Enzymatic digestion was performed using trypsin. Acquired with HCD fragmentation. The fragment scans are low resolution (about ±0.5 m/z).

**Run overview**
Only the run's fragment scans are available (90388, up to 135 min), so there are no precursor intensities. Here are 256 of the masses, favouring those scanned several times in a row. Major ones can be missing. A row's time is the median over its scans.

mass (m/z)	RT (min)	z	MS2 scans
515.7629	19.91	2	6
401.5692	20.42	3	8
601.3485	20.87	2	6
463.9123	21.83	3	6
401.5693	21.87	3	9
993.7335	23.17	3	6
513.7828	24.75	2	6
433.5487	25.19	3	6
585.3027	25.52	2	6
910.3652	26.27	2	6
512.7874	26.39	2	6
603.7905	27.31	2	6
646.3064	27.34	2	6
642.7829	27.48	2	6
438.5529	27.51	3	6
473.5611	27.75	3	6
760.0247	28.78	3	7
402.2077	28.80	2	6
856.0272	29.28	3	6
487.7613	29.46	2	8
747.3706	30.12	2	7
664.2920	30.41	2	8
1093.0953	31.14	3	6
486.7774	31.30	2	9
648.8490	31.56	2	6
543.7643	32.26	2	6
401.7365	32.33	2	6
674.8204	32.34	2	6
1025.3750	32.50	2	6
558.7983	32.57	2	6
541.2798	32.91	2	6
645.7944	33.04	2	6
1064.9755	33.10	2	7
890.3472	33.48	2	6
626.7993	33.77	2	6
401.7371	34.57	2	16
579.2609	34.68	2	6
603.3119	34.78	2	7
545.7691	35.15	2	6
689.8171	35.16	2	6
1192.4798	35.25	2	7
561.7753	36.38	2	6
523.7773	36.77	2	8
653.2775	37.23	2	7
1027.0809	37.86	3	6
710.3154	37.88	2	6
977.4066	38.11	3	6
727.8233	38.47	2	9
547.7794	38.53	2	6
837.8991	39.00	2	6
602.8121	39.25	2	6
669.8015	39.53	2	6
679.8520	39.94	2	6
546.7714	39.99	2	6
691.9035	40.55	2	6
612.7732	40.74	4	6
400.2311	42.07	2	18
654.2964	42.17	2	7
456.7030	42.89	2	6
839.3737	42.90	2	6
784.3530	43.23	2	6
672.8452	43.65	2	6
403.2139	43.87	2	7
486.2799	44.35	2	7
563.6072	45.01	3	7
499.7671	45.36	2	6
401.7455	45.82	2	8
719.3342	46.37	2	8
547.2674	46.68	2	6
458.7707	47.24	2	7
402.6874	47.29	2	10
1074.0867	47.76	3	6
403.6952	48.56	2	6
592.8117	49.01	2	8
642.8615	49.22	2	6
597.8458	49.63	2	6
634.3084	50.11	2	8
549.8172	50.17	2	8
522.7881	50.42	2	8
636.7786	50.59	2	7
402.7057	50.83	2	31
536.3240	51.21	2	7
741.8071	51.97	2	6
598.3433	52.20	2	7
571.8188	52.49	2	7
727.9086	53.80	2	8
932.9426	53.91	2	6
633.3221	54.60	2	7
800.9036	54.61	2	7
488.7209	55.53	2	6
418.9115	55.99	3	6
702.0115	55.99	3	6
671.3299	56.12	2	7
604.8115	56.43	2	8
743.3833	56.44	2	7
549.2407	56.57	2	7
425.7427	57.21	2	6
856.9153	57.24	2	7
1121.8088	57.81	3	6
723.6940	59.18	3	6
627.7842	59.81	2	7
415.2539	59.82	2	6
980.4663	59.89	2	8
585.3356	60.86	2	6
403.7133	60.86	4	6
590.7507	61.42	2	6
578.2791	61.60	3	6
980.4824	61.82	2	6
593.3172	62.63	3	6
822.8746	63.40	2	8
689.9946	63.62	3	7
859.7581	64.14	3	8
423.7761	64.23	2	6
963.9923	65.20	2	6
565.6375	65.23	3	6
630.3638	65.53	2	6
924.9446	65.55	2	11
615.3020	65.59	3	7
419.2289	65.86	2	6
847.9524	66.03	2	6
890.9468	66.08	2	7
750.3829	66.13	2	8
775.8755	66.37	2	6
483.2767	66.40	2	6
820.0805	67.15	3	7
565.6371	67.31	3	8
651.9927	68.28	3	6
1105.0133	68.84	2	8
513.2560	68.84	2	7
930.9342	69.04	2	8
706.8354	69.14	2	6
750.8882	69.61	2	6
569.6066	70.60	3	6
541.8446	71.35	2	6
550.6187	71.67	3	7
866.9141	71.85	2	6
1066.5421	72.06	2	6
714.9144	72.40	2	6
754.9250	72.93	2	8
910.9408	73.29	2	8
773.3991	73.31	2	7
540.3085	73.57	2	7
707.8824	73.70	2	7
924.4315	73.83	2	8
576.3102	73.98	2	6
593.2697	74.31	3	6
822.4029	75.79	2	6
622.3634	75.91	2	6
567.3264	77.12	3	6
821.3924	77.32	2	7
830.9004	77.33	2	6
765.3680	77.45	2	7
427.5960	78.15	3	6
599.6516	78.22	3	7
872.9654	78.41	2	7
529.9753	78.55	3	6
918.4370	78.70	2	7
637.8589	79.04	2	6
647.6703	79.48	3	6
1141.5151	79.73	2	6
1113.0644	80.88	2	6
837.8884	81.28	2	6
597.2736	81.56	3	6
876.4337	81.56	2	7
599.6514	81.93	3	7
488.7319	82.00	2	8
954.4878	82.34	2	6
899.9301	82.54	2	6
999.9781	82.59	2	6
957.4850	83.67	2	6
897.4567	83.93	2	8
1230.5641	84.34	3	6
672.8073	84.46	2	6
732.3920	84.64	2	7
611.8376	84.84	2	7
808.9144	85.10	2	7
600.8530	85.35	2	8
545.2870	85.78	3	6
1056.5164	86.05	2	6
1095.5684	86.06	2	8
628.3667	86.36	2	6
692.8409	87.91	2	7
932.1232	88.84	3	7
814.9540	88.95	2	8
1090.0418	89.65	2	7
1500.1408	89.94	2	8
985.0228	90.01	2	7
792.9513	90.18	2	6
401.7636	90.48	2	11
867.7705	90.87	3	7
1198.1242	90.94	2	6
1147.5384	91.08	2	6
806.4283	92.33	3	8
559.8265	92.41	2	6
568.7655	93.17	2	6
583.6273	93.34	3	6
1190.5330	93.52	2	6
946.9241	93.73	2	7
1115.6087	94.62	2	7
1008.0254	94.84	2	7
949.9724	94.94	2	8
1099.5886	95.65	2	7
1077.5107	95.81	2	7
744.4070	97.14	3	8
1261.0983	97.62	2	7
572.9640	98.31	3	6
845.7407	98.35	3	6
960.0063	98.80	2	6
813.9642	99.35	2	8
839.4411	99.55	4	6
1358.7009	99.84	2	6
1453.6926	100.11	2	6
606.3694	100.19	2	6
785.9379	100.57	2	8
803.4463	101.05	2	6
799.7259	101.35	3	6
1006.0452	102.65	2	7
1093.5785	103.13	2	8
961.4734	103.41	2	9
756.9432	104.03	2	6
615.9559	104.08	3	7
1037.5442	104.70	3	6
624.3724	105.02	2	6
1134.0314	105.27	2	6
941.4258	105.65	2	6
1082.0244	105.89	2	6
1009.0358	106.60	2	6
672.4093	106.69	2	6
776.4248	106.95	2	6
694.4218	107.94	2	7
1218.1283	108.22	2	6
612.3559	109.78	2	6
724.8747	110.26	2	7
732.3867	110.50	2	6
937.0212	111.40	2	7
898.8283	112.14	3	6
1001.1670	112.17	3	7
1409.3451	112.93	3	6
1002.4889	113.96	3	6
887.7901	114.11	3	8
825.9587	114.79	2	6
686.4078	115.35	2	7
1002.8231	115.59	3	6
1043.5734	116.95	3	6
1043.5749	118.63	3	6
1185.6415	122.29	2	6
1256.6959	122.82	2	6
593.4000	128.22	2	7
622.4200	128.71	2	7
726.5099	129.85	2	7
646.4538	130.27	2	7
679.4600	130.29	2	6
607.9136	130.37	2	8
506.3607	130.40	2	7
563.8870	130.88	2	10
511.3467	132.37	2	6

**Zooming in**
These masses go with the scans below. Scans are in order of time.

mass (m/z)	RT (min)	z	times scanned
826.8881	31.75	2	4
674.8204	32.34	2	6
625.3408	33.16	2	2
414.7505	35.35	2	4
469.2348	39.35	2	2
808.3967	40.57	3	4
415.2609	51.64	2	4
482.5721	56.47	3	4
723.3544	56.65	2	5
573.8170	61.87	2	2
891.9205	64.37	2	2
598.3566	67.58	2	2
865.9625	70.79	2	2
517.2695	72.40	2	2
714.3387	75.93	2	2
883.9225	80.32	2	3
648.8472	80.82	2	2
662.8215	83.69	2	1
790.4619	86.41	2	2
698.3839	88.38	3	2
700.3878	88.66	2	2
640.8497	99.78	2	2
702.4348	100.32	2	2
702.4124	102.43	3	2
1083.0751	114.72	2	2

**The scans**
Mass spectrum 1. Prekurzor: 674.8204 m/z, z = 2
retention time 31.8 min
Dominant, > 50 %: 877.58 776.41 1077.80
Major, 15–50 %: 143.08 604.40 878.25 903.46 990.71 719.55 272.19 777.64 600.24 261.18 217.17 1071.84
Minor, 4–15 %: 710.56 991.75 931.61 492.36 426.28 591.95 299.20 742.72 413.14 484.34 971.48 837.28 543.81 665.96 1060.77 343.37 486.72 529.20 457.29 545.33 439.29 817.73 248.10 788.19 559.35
Assigned peaks:
ion	m/z
y6	604.40
y7 +D	719.55
y8 +G	776.41
y9 +T	877.58
y9++	439.29
y10 +L	990.71
y11 +S	1077.80
b2 +AA	143.08
b3 +E	272.19
y5-H2O	457.29
a6	545.33
precursor-H2O++	665.96
y10 isotope	991.75
Sequence: AAESLTGDEATGAR - 99%

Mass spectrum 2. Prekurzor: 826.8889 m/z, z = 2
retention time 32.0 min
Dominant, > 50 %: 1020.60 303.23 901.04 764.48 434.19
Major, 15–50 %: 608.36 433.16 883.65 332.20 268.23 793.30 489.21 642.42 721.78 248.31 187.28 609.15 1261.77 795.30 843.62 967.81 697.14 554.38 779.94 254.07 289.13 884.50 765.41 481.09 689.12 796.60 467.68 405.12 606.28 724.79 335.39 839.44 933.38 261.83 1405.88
Assigned peaks:
ion	m/z
y2 +QR	303.23
y6	796.60
y7 +S	883.65
b3 +AIM(ox)	332.20
b4 +T	433.16
b8-H2O	839.44
a4	405.12
y8 or b9	1020.60
y7 isotope	884.50
Sequence: AIM(ox)TTVHSYTNDQR - 90%

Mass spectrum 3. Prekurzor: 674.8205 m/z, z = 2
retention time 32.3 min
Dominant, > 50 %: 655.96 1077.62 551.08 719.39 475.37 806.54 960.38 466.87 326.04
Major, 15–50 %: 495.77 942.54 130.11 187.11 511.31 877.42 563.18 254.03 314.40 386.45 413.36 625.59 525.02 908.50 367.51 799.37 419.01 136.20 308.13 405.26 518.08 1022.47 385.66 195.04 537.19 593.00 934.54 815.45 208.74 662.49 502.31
Same precursor as scan 1. The peaks in common include scan 1's y7, y9 and y11.
Assigned peaks:
ion	m/z
y5	475.37
y7 +DE	719.39
y9 +TG	877.42
y10++ +L	495.77
y11 +S	1077.62
Sequence: AAESLTGDEATGAR - 90%

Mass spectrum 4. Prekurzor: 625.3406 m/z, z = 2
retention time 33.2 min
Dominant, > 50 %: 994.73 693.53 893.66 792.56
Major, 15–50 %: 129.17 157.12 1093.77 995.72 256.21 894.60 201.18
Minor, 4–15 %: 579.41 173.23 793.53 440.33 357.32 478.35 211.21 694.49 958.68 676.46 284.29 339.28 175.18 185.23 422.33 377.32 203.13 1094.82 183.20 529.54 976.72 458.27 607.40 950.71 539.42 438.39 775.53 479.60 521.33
Assigned peaks:
ion	m/z
y1 +R	175.18
y3 +TT	377.32
y4 +T	478.35
y5 +T	579.41
y6 +N	693.53
y7 +V	792.56
y8 +T	893.66
y9 +T	994.73
y10 +V	1093.77
b2 +GV	157.12
b3 +V	256.21
b4 +T	357.32
b5 +T	458.27
y6-NH3	676.46
y7-NH3	775.53
y8-H2O++	438.39
y9-H2O	976.72
b4-H2O	339.28
b5-H2O	440.33
b6-H2O	539.42
a2	129.17
a6	529.54
y6 isotope	694.49
y7 isotope	793.53
y8 isotope	894.60
y9 isotope	995.72
y10 isotope	1094.82
Sequence: GVVTTVNTTTTR - 99%

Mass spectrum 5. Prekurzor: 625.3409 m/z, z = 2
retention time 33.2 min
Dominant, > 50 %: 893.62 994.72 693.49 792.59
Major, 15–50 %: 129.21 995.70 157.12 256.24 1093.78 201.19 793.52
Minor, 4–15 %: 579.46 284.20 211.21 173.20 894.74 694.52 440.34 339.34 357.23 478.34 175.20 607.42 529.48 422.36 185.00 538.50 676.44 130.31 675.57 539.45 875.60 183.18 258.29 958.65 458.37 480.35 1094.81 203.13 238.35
Same precursor as scan 4 and at about the same time. Shared peaks include scan 4's y1, y4, y5, y6, y7, y8, y9 and y10.
Assigned peaks:
ion	m/z
y1 +R	175.20
y4 +TTT	478.34
y5 +T	579.46
y6 +N	693.49
y7 +V	792.59
y8 +T	893.62
y9 +T	994.72
y10 +V	1093.78
b2 +GV	157.12
b3 +V	256.24
b4 +T	357.23
b5 +T	458.37
y2-H2O	258.29
y6-H2O	675.57
y6-NH3	676.44
y8-H2O	875.60
y10-H2O++	538.50
b3-H2O	238.35
b4-H2O	339.34
b5-H2O	440.34
a2	129.21
a6	529.48
y6 isotope	694.52
y7 isotope	793.52
y8 isotope	894.74
y9 isotope	995.70
y10 isotope	1094.81
Sequence: GVVTTVNTTTTR - 99%

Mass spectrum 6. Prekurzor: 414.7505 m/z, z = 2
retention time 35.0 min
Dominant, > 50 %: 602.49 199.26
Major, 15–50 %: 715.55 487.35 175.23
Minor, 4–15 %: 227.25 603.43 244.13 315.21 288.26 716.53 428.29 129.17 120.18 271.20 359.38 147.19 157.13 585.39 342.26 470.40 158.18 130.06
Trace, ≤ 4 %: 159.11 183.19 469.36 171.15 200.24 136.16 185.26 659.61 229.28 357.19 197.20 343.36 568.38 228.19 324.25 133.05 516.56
Assigned peaks:
ion	m/z
y1 +R	175.23
y2 +L	288.26
y3 +A	359.38
y4 +Q	487.35
y4++	244.13
y5 +D	602.49
y6 +I	715.55
b2 +II	227.25
y1-H2O	157.13
y4-H2O	469.36
y5-NH3	585.39
b3-H2O	324.25
a2	199.26
y5 isotope	603.43
y6 isotope	716.53
Sequence: IIDQALR - 95%

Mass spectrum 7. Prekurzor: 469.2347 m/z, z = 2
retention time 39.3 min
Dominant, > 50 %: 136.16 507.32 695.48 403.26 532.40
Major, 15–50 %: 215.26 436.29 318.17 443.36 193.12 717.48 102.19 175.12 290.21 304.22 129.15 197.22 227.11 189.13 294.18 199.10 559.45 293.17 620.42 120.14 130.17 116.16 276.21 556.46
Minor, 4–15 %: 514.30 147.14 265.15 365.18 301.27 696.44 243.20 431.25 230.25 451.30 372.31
Assigned peaks:
ion	m/z
y1 +R	175.12
y2 +E	304.22
y3 +V	403.26
y4 +E	532.40
y5 +Y	695.48
b2 +EL	243.20
y4-H2O	514.30
a1	102.19
a2	215.26
Y immonium	136.16
y5 isotope	696.44
Sequence: ELYEVER - 90%

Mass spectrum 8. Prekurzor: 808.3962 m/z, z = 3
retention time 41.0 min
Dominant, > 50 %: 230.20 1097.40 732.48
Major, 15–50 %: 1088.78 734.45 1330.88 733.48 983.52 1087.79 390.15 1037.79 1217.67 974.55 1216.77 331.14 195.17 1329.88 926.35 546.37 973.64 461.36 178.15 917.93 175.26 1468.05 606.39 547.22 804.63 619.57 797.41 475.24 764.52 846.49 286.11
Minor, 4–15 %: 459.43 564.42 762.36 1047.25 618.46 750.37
Assigned peaks:
ion	m/z
y1 +R	175.26
y3 +SQ	390.15
y5 +NN(deam)	619.57
y7 +IN	846.49
y8 +Q	974.55
y9 +N	1088.78
y10 +E	1217.67
y11 +L	1330.88
y12 +H	1468.05
y12++	734.45
y15++ +QQQ	926.35
y15+++	618.46
y17++ +QL	1047.25
y18++ +T	1097.40
y18+++	732.48
b2 +TQ	230.20
b3 +T	331.14
b4 +Q	459.43
Sequence: TQTQLQQQHLENQINNN(deam)SQR - 35% / TQTQLQQQHLENQIN(deam)NNSQR - 30% / TQTQLQQQHLEN(deam)QINNNSQR - 15% / TQTQLQQQHLENQINN(deam)NSQR - 10%
Positional isomers that this scan does not fully resolve.

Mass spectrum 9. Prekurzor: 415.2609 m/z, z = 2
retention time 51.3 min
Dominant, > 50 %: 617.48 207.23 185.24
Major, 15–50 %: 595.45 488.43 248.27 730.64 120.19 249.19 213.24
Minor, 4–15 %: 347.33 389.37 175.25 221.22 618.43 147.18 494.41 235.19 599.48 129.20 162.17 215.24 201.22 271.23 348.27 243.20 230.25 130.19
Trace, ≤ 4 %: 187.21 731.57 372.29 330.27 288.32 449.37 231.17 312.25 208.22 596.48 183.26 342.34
Assigned peaks:
ion	m/z
y1 +R	175.25
y2 +L	288.32
y3 +T	389.37
y4 +V	488.43
y5 +E	617.48
y6 +L	730.64
b2 +VL	213.24
b3 +E	342.34
y2-NH3	271.23
y3-NH3	372.29
y5-H2O	599.48
a2	185.24
y5 isotope	618.43
y6 isotope	731.57
Sequence: VLEVTLR - 95%

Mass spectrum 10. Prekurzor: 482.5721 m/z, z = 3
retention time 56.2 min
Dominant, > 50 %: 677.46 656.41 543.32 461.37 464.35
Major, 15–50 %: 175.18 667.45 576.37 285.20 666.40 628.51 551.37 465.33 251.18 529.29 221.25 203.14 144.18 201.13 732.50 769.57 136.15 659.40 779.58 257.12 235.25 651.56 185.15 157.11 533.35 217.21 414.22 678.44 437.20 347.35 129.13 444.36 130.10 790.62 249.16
Assigned peaks:
ion	m/z
y1 +R	175.18
y3 +AT	347.35
y4 +N	461.37
y5 +D	576.37
y6 +T	677.46
y7 +L	790.62
b2 +HF	285.20
b3 +E	414.22
b4 +E	543.32
b5 +L	656.41
b6 +L	769.57
y4-NH3	444.36
y6-H2O	659.40
y6 isotope	678.44
Sequence: HFEELLTDNATR - 99%

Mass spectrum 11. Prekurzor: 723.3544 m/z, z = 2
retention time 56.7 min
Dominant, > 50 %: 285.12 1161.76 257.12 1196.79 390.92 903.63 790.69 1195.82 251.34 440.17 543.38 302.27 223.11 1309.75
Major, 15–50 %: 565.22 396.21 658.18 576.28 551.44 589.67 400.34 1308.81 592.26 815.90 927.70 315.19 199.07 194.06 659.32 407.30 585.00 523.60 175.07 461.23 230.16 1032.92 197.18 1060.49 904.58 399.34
The same neutral mass as scan 10, at another charge and at about the same time. The peaks in common include scan 10's b4, y1, y4, y5 and y7.
Assigned peaks:
ion	m/z
y1 +R	175.07
y4 +NAT	461.23
y5 +D	576.28
y7 +LT	790.69
y8 +L	903.63
y10 +EE	1161.76
y11 +F	1308.81
b4	543.38
y8 isotope	904.58
Sequence: HFEELLTDNATR - 99%

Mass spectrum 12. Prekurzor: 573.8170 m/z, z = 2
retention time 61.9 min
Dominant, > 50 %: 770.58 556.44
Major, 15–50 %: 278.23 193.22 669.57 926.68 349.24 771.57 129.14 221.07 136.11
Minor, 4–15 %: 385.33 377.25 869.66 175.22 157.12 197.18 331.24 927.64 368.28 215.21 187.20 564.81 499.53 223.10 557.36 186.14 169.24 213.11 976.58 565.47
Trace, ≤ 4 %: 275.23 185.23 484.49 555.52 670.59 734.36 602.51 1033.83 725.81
Assigned peaks:
ion	m/z
y1 +R	175.22
y3 +PI	385.33
y4 +N	499.53
y5 +G	556.44
y6 +I	669.57
y7 +T	770.58
y8 +V	869.66
y9 +G	926.68
b2 +GY	221.07
b3 +G	278.23
b4 +V	377.25
y3-NH3	368.28
a2	193.22
a4	349.24
Y immonium	136.11
y5 isotope	557.36
y6 isotope	670.59
y7 isotope	771.57
y9 isotope	927.64
Sequence: GYGVTIGNPIR - 99%

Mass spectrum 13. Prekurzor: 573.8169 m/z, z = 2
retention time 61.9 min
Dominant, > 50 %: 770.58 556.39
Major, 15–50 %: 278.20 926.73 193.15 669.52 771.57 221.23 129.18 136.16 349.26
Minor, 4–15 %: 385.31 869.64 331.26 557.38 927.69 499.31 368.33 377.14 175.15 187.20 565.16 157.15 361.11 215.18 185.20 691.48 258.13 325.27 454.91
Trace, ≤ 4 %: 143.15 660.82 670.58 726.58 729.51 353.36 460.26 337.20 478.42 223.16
Same precursor as scan 12 and at about the same time. Recurring here: that scan's y1, y3, y4, y5, y6, y7, y8 and y9.
Assigned peaks:
ion	m/z
y1 +R	175.15
y3 +PI	385.31
y4 +N	499.31
y5 +G	556.39
y6 +I	669.52
y7 +T	770.58
y8 +V	869.64
y9 +G	926.73
b2 +GY	221.23
b3 +G	278.20
b5 +VT	478.42
y1-H2O	157.15
y3-NH3	368.33
b5-H2O	460.26
a2	193.15
a4	349.26
Y immonium	136.16
y5 isotope	557.38
y6 isotope	670.58
y7 isotope	771.57
y9 isotope	927.69
Sequence: GYGVTIGNPIR - 99%

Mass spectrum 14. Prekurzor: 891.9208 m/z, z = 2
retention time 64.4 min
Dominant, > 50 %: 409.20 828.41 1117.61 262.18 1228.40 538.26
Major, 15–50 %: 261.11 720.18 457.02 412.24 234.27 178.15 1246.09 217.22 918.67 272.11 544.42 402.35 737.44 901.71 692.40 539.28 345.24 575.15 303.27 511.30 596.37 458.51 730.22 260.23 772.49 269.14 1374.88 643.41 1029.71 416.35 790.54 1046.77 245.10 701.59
Assigned peaks:
ion	m/z
y7	790.54
y8 +Q	918.67
y9 +Q	1046.77
y10 +A	1117.61
y11 +Q	1246.09
y12 +E	1374.88
b2 +M(ox)N	262.18
b3 +F	409.20
b4 +E	538.26
b6 +QA	737.44
y6-H2O	643.41
y7-H2O	772.49
y9-NH3	1029.71
b2-NH3	245.10
y2 or a2	234.27
Sequence: M(ox)NFEQAQQEVNTLSK - 99%

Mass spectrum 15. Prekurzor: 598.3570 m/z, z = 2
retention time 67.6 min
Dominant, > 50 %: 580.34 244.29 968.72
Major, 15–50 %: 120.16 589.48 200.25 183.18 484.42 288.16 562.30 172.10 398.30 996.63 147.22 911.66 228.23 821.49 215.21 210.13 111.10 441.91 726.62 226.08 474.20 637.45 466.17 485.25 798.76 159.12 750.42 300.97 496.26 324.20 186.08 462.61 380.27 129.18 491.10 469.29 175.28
Assigned peaks:
ion	m/z
y1 +K	147.22
y2 +P	244.29
y7	726.62
y9 +LE	968.72
b2 +QV	228.23
y1-H2O	129.18
b2-H2O	210.13
b3-NH3	324.20
b6-H2O	637.45
b8-H2O	821.49
a2	200.25
precursor-H2O++	589.48
Sequence: QVLEANLALPK - 90%

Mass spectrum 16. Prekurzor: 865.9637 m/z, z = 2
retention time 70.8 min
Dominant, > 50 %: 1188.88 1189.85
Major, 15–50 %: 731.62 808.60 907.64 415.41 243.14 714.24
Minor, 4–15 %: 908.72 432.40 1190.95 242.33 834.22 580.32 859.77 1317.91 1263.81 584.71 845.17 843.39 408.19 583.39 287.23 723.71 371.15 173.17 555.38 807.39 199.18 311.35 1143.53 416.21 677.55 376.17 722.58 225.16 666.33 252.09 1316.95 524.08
Assigned peaks:
ion	m/z
y8	808.60
y9 +V	907.64
y12 +PAL	1188.88
y13 +Q	1316.95
b2 +TA	173.17
b3 +N	287.23
b4 +Q	415.41
y12 isotope	1189.85
Sequence: TANQQPALVAASVAAYR - 90%

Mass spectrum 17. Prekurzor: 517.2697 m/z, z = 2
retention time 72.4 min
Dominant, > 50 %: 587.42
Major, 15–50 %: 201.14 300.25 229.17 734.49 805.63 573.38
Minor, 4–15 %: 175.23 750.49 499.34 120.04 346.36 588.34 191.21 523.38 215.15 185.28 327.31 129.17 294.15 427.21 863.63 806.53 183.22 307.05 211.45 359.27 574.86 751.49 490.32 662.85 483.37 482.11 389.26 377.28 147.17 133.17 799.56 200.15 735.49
Assigned peaks:
ion	m/z
y1 +R	175.23
y3 +SD	377.28
y4 +I	490.32
y5 +P	587.42
y6 +F	734.49
y7 +A	805.63
b2 +DL	229.17
b3 +A	300.25
y3-H2O	359.27
a2	201.14
F immonium	120.04
y5 isotope	588.34
y6 isotope	735.49
y7 isotope	806.53
Sequence: DLAFPISDR - 99%

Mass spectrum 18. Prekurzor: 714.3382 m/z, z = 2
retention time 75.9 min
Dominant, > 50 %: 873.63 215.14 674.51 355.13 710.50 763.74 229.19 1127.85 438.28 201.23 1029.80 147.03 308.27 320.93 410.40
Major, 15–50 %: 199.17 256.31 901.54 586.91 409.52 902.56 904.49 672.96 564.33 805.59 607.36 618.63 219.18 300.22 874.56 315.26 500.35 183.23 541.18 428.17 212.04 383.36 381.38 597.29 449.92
Assigned peaks: no ion series assigned
Sequence: no reliable match

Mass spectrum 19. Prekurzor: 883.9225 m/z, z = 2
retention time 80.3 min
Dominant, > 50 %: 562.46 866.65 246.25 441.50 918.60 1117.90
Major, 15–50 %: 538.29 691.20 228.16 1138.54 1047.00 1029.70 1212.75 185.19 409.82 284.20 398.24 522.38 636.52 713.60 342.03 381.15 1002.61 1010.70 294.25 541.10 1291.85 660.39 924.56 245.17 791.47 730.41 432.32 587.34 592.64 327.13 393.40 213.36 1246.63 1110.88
Against scan 14, this peptide measures about 16.00 Da lighter. The peaks in common include scan 14's y8 and y10. Shifted by that mass: scan 14's b2 to 246.25, b3 to 393.40, b4 to 522.38.
Assigned peaks:
ion	m/z
y5	562.46
y8 +QEV	918.60
y10 +AQ	1117.90
b2 +MN	246.25
b3 +F	393.40
b4 +E	522.38
b2-H2O	228.16
Sequence: MNFEQAQQEVNTLSK - 99%

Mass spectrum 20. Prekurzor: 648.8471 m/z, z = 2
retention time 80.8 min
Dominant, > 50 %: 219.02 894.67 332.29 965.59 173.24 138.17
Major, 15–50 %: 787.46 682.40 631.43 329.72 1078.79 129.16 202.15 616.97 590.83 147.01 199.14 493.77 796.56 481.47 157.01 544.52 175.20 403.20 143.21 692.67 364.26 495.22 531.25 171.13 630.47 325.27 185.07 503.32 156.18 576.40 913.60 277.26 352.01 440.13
Assigned peaks:
ion	m/z
y1 +K	147.01
y6	682.40
y8 +VL	894.67
y9 +A	965.59
y10 +L	1078.79
b2 +AM(ox)	219.02
b3 +L	332.29
b4 +A	403.20
y1-H2O	129.16
Sequence: AM(ox)LAVLSEAFTK - 90%

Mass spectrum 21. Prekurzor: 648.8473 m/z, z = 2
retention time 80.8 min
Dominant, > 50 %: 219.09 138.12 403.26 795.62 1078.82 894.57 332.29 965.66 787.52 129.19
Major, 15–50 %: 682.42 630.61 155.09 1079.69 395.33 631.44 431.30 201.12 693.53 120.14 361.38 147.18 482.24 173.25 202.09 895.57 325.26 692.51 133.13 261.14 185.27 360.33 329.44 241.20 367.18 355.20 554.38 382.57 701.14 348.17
The same precursor as scan 20 and at about the same time. The peaks in common include that scan's b2, b3, b4, y1, y6, y8, y9 and y10.
Assigned peaks:
ion	m/z
y1 +K	147.18
y3 +FT	395.33
y6 +SEA	682.42
y7 +L	795.62
y8 +V	894.57
y9 +A	965.66
y10 +L	1078.82
b2 +AM(ox)	219.09
b3 +L	332.29
b4 +A	403.26
y1-H2O	129.19
b2-H2O	201.12
F immonium	120.14
y8 isotope	895.57
y10 isotope	1079.69
Sequence: AM(ox)LAVLSEAFTK - 99%

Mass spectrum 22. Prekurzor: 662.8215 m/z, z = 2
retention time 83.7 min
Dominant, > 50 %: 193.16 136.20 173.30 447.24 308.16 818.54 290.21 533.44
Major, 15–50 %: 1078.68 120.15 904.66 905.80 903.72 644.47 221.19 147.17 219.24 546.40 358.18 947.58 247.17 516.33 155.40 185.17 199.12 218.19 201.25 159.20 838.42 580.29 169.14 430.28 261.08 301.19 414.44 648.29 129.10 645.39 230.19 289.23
Assigned peaks:
ion	m/z
y4	533.44
y5 +D	648.29
y7 +AV	818.54
y8 +E	947.58
y9 +M	1078.68
b2 +VF	247.17
b2-NH3	230.19
a2	219.24
F immonium	120.15
Sequence: VFMEAVDNPFR - 99%

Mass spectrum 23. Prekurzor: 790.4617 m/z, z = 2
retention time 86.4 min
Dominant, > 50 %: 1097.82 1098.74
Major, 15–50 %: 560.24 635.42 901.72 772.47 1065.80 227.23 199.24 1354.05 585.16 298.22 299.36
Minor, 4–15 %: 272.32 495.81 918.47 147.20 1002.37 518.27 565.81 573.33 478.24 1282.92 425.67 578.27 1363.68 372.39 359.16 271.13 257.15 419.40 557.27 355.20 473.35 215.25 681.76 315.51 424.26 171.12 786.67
Assigned peaks:
ion	m/z
y6	560.24
y8 +LL	786.67
y9 +D	901.72
y11 +PV	1097.82
y13 +GQ	1282.92
y14 +A	1354.05
b2 +LL	227.23
b3 +A	298.22
b4 +G	355.20
a2	199.24
y11 isotope	1098.74
Sequence: LLAGQPVDLLGSAAVR - 90%

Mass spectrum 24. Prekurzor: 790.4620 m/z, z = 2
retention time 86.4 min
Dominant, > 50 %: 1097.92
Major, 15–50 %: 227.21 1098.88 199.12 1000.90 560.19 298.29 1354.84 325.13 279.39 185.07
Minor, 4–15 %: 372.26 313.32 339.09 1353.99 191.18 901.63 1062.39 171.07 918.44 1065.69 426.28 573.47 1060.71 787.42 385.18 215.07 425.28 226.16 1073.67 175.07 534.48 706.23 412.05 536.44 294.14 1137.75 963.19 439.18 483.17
The same precursor as scan 23 and at about the same time. The peaks in common include scan 23's b2, b3, y6, y9, y11 and y14.
Assigned peaks:
ion	m/z
y1 +R	175.07
y6	560.19
y9 +DLL	901.63
y10 +V	1000.90
y11 +P	1097.92
y14 +AGQ	1353.99
b2 +LL	227.21
b3 +A	298.29
b5 +GQ	483.17
b11-NH3	1060.71
a2	199.12
y11 isotope	1098.88
Sequence: LLAGQPVDLLGSAAVR - 90%

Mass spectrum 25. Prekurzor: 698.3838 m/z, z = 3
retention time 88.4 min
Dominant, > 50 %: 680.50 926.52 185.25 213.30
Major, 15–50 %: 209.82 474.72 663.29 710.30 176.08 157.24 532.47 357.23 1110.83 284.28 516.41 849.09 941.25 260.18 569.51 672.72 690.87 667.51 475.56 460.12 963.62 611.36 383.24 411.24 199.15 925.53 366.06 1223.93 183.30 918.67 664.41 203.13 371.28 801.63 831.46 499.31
Assigned peaks:
ion	m/z
y2 +LK	260.18
y9	1110.83
y9+++	371.28
y10 +L	1223.93
y15++	849.09
y17++ +AI	941.25
b2 +LV	213.30
b3 +A	284.28
b4++ +I	199.15
a2	185.25
Sequence: LVAITGEDALTETDKLYLK - 90%

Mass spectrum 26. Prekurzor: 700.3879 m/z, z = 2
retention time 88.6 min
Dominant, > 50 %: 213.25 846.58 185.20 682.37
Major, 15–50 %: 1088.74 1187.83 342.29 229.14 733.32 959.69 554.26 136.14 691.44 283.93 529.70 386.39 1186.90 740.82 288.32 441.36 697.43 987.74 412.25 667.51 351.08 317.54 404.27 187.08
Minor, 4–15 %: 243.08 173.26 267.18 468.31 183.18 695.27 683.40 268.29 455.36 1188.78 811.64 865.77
Assigned peaks:
ion	m/z
y3 +EQK	404.27
y6 +EEA	733.32
y7 +I	846.58
y8 +I	959.69
y9 +E	1088.74
y10 +V	1187.83
b2 +VL	213.25
b4 +VE	441.36
b5 +I	554.26
b6 +I	667.51
y3-H2O	386.39
a2	185.20
precursor-H2O++	691.44
y10 isotope	1188.78
Sequence: VLVEIIEEAEQK - 99%

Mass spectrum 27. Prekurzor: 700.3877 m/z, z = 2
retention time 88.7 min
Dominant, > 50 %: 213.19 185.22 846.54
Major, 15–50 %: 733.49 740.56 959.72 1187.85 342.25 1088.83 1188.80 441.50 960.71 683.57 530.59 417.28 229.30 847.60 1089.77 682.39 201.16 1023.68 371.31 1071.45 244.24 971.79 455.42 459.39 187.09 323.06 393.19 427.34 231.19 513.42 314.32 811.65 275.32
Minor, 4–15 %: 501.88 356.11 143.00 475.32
The same precursor as scan 26 and at about the same time. Shared peaks include scan 26's b2, b4, y6, y7, y8, y9 and y10.
Assigned peaks:
ion	m/z
y2 +QK	275.32
y4 +AE	475.32
y6 +EE	733.49
y7 +I	846.54
y8 +I	959.72
y9 +E	1088.83
y10 +V	1187.85
b2 +VL	213.19
b4 +VE	441.50
a2	185.22
y7 isotope	847.60
y8 isotope	960.71
y9 isotope	1089.77
y10 isotope	1188.80
Sequence: VLVEIIEEAEQK - 99%

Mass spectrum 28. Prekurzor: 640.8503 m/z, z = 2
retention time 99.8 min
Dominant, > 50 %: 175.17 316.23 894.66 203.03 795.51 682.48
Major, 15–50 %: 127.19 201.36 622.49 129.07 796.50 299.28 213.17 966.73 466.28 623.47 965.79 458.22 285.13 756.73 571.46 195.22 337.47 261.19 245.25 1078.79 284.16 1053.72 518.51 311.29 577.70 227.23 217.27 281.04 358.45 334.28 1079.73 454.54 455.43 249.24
Compared with scan 20, the neutral mass is about 15.99 Da lighter. Shared peaks include scan 20's y6, y8, y9 and y10. Shifted by that mass: that scan's b2 to 203.03, b3 to 316.23.
Assigned peaks:
ion	m/z
y4	466.28
y6 +SE	682.48
y7 +L	795.51
y8 +V	894.66
y9 +A	965.79
y10 +L	1078.79
b2 +AM	203.03
b3 +L	316.23
y1-H2O	129.07
a2	175.17
a5	458.22
a6	571.46
y7 isotope	796.50
y10 isotope	1079.73
Sequence: AMLAVLSEAFTK - 99%

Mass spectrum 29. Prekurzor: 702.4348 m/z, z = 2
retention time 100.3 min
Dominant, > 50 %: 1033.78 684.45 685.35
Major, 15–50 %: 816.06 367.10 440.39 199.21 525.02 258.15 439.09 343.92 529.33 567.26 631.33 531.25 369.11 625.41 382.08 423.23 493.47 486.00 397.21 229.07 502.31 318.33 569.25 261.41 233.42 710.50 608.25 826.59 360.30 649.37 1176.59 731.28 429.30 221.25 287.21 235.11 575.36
Assigned peaks:
ion	m/z
y6	710.50
y9 +PIL	1033.78
b3 +ISG	258.15
y2-NH3	287.21
Sequence: ISGLPILLPVPER - 90%

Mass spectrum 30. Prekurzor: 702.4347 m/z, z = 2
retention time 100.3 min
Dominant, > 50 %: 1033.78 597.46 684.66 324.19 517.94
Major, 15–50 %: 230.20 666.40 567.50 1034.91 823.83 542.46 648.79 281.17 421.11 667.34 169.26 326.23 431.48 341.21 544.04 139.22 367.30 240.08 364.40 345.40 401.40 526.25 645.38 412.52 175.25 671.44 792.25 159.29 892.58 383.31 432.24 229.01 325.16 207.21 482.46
Assigned peaks:
ion	m/z
y1 +R	175.25
y3 +PE	401.40
y5 +PV	597.46
y7 +LL	823.83
y7++	412.52
y9 +PI	1033.78
y3-H2O	383.31
y4-H2O	482.46
a3	230.20
y9 isotope	1034.91
Sequence: ISGLPILLPVPER - 90%

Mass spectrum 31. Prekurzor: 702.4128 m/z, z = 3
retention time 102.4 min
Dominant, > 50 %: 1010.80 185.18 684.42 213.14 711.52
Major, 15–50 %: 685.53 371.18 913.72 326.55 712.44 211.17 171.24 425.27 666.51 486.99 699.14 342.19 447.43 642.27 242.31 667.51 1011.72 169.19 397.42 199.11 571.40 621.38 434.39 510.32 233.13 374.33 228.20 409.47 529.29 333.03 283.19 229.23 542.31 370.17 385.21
Assigned peaks:
ion	m/z
y6	711.52
y8 +TT	913.72
y9 +P	1010.80
b2 +IV	213.14
b3 +L	326.55
b6 +LVQ	666.51
y2-H2O	242.31
a2	185.18
y9 isotope	1011.72
Sequence: IVLLVQDDQAPTTPLLQIK - 90%

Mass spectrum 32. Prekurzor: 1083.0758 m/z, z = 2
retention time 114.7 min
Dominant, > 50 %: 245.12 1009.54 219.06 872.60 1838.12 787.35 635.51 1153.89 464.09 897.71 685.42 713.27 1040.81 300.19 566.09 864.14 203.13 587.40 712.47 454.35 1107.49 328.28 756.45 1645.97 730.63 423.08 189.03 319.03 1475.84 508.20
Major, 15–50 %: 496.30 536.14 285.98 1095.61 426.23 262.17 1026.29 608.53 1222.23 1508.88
Assigned peaks:
ion	m/z
y5	587.40
y8 +DVA	872.60
y10 +PA	1040.81
y11 +L	1153.89
y18	1838.12
b4	328.28
b8	713.27
y4-H2O	454.35
b6-NH3	496.30
Sequence: GAAQANAELGELPADVADLIVK - 90%

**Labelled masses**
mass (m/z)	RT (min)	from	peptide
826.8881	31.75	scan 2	AIM(ox)TTVHSYTNDQR
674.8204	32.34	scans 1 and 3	AAESLTGDEATGAR
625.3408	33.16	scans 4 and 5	GVVTTVNTTTTR
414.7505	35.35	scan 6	IIDQALR
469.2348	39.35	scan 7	ELYEVER
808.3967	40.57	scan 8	TQTQLQQQHLENQINNN(deam)SQR (site uncertain)
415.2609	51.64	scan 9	VLEVTLR
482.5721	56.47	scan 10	HFEELLTDNATR
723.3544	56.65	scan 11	HFEELLTDNATR
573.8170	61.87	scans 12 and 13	GYGVTIGNPIR
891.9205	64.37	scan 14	M(ox)NFEQAQQEVNTLSK
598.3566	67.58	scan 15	QVLEANLALPK
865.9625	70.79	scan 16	TANQQPALVAASVAAYR
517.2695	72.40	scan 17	DLAFPISDR
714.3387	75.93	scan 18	unassigned
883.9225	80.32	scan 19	MNFEQAQQEVNTLSK
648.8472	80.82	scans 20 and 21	AM(ox)LAVLSEAFTK
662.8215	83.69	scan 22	VFMEAVDNPFR
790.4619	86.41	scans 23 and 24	LLAGQPVDLLGSAAVR
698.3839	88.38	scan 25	LVAITGEDALTETDKLYLK
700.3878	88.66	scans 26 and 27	VLVEIIEEAEQK
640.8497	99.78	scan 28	AMLAVLSEAFTK
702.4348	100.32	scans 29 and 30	ISGLPILLPVPER
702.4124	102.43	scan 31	IVLLVQDDQAPTTPLLQIK
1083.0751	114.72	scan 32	GAAQANAELGELPADVADLIVK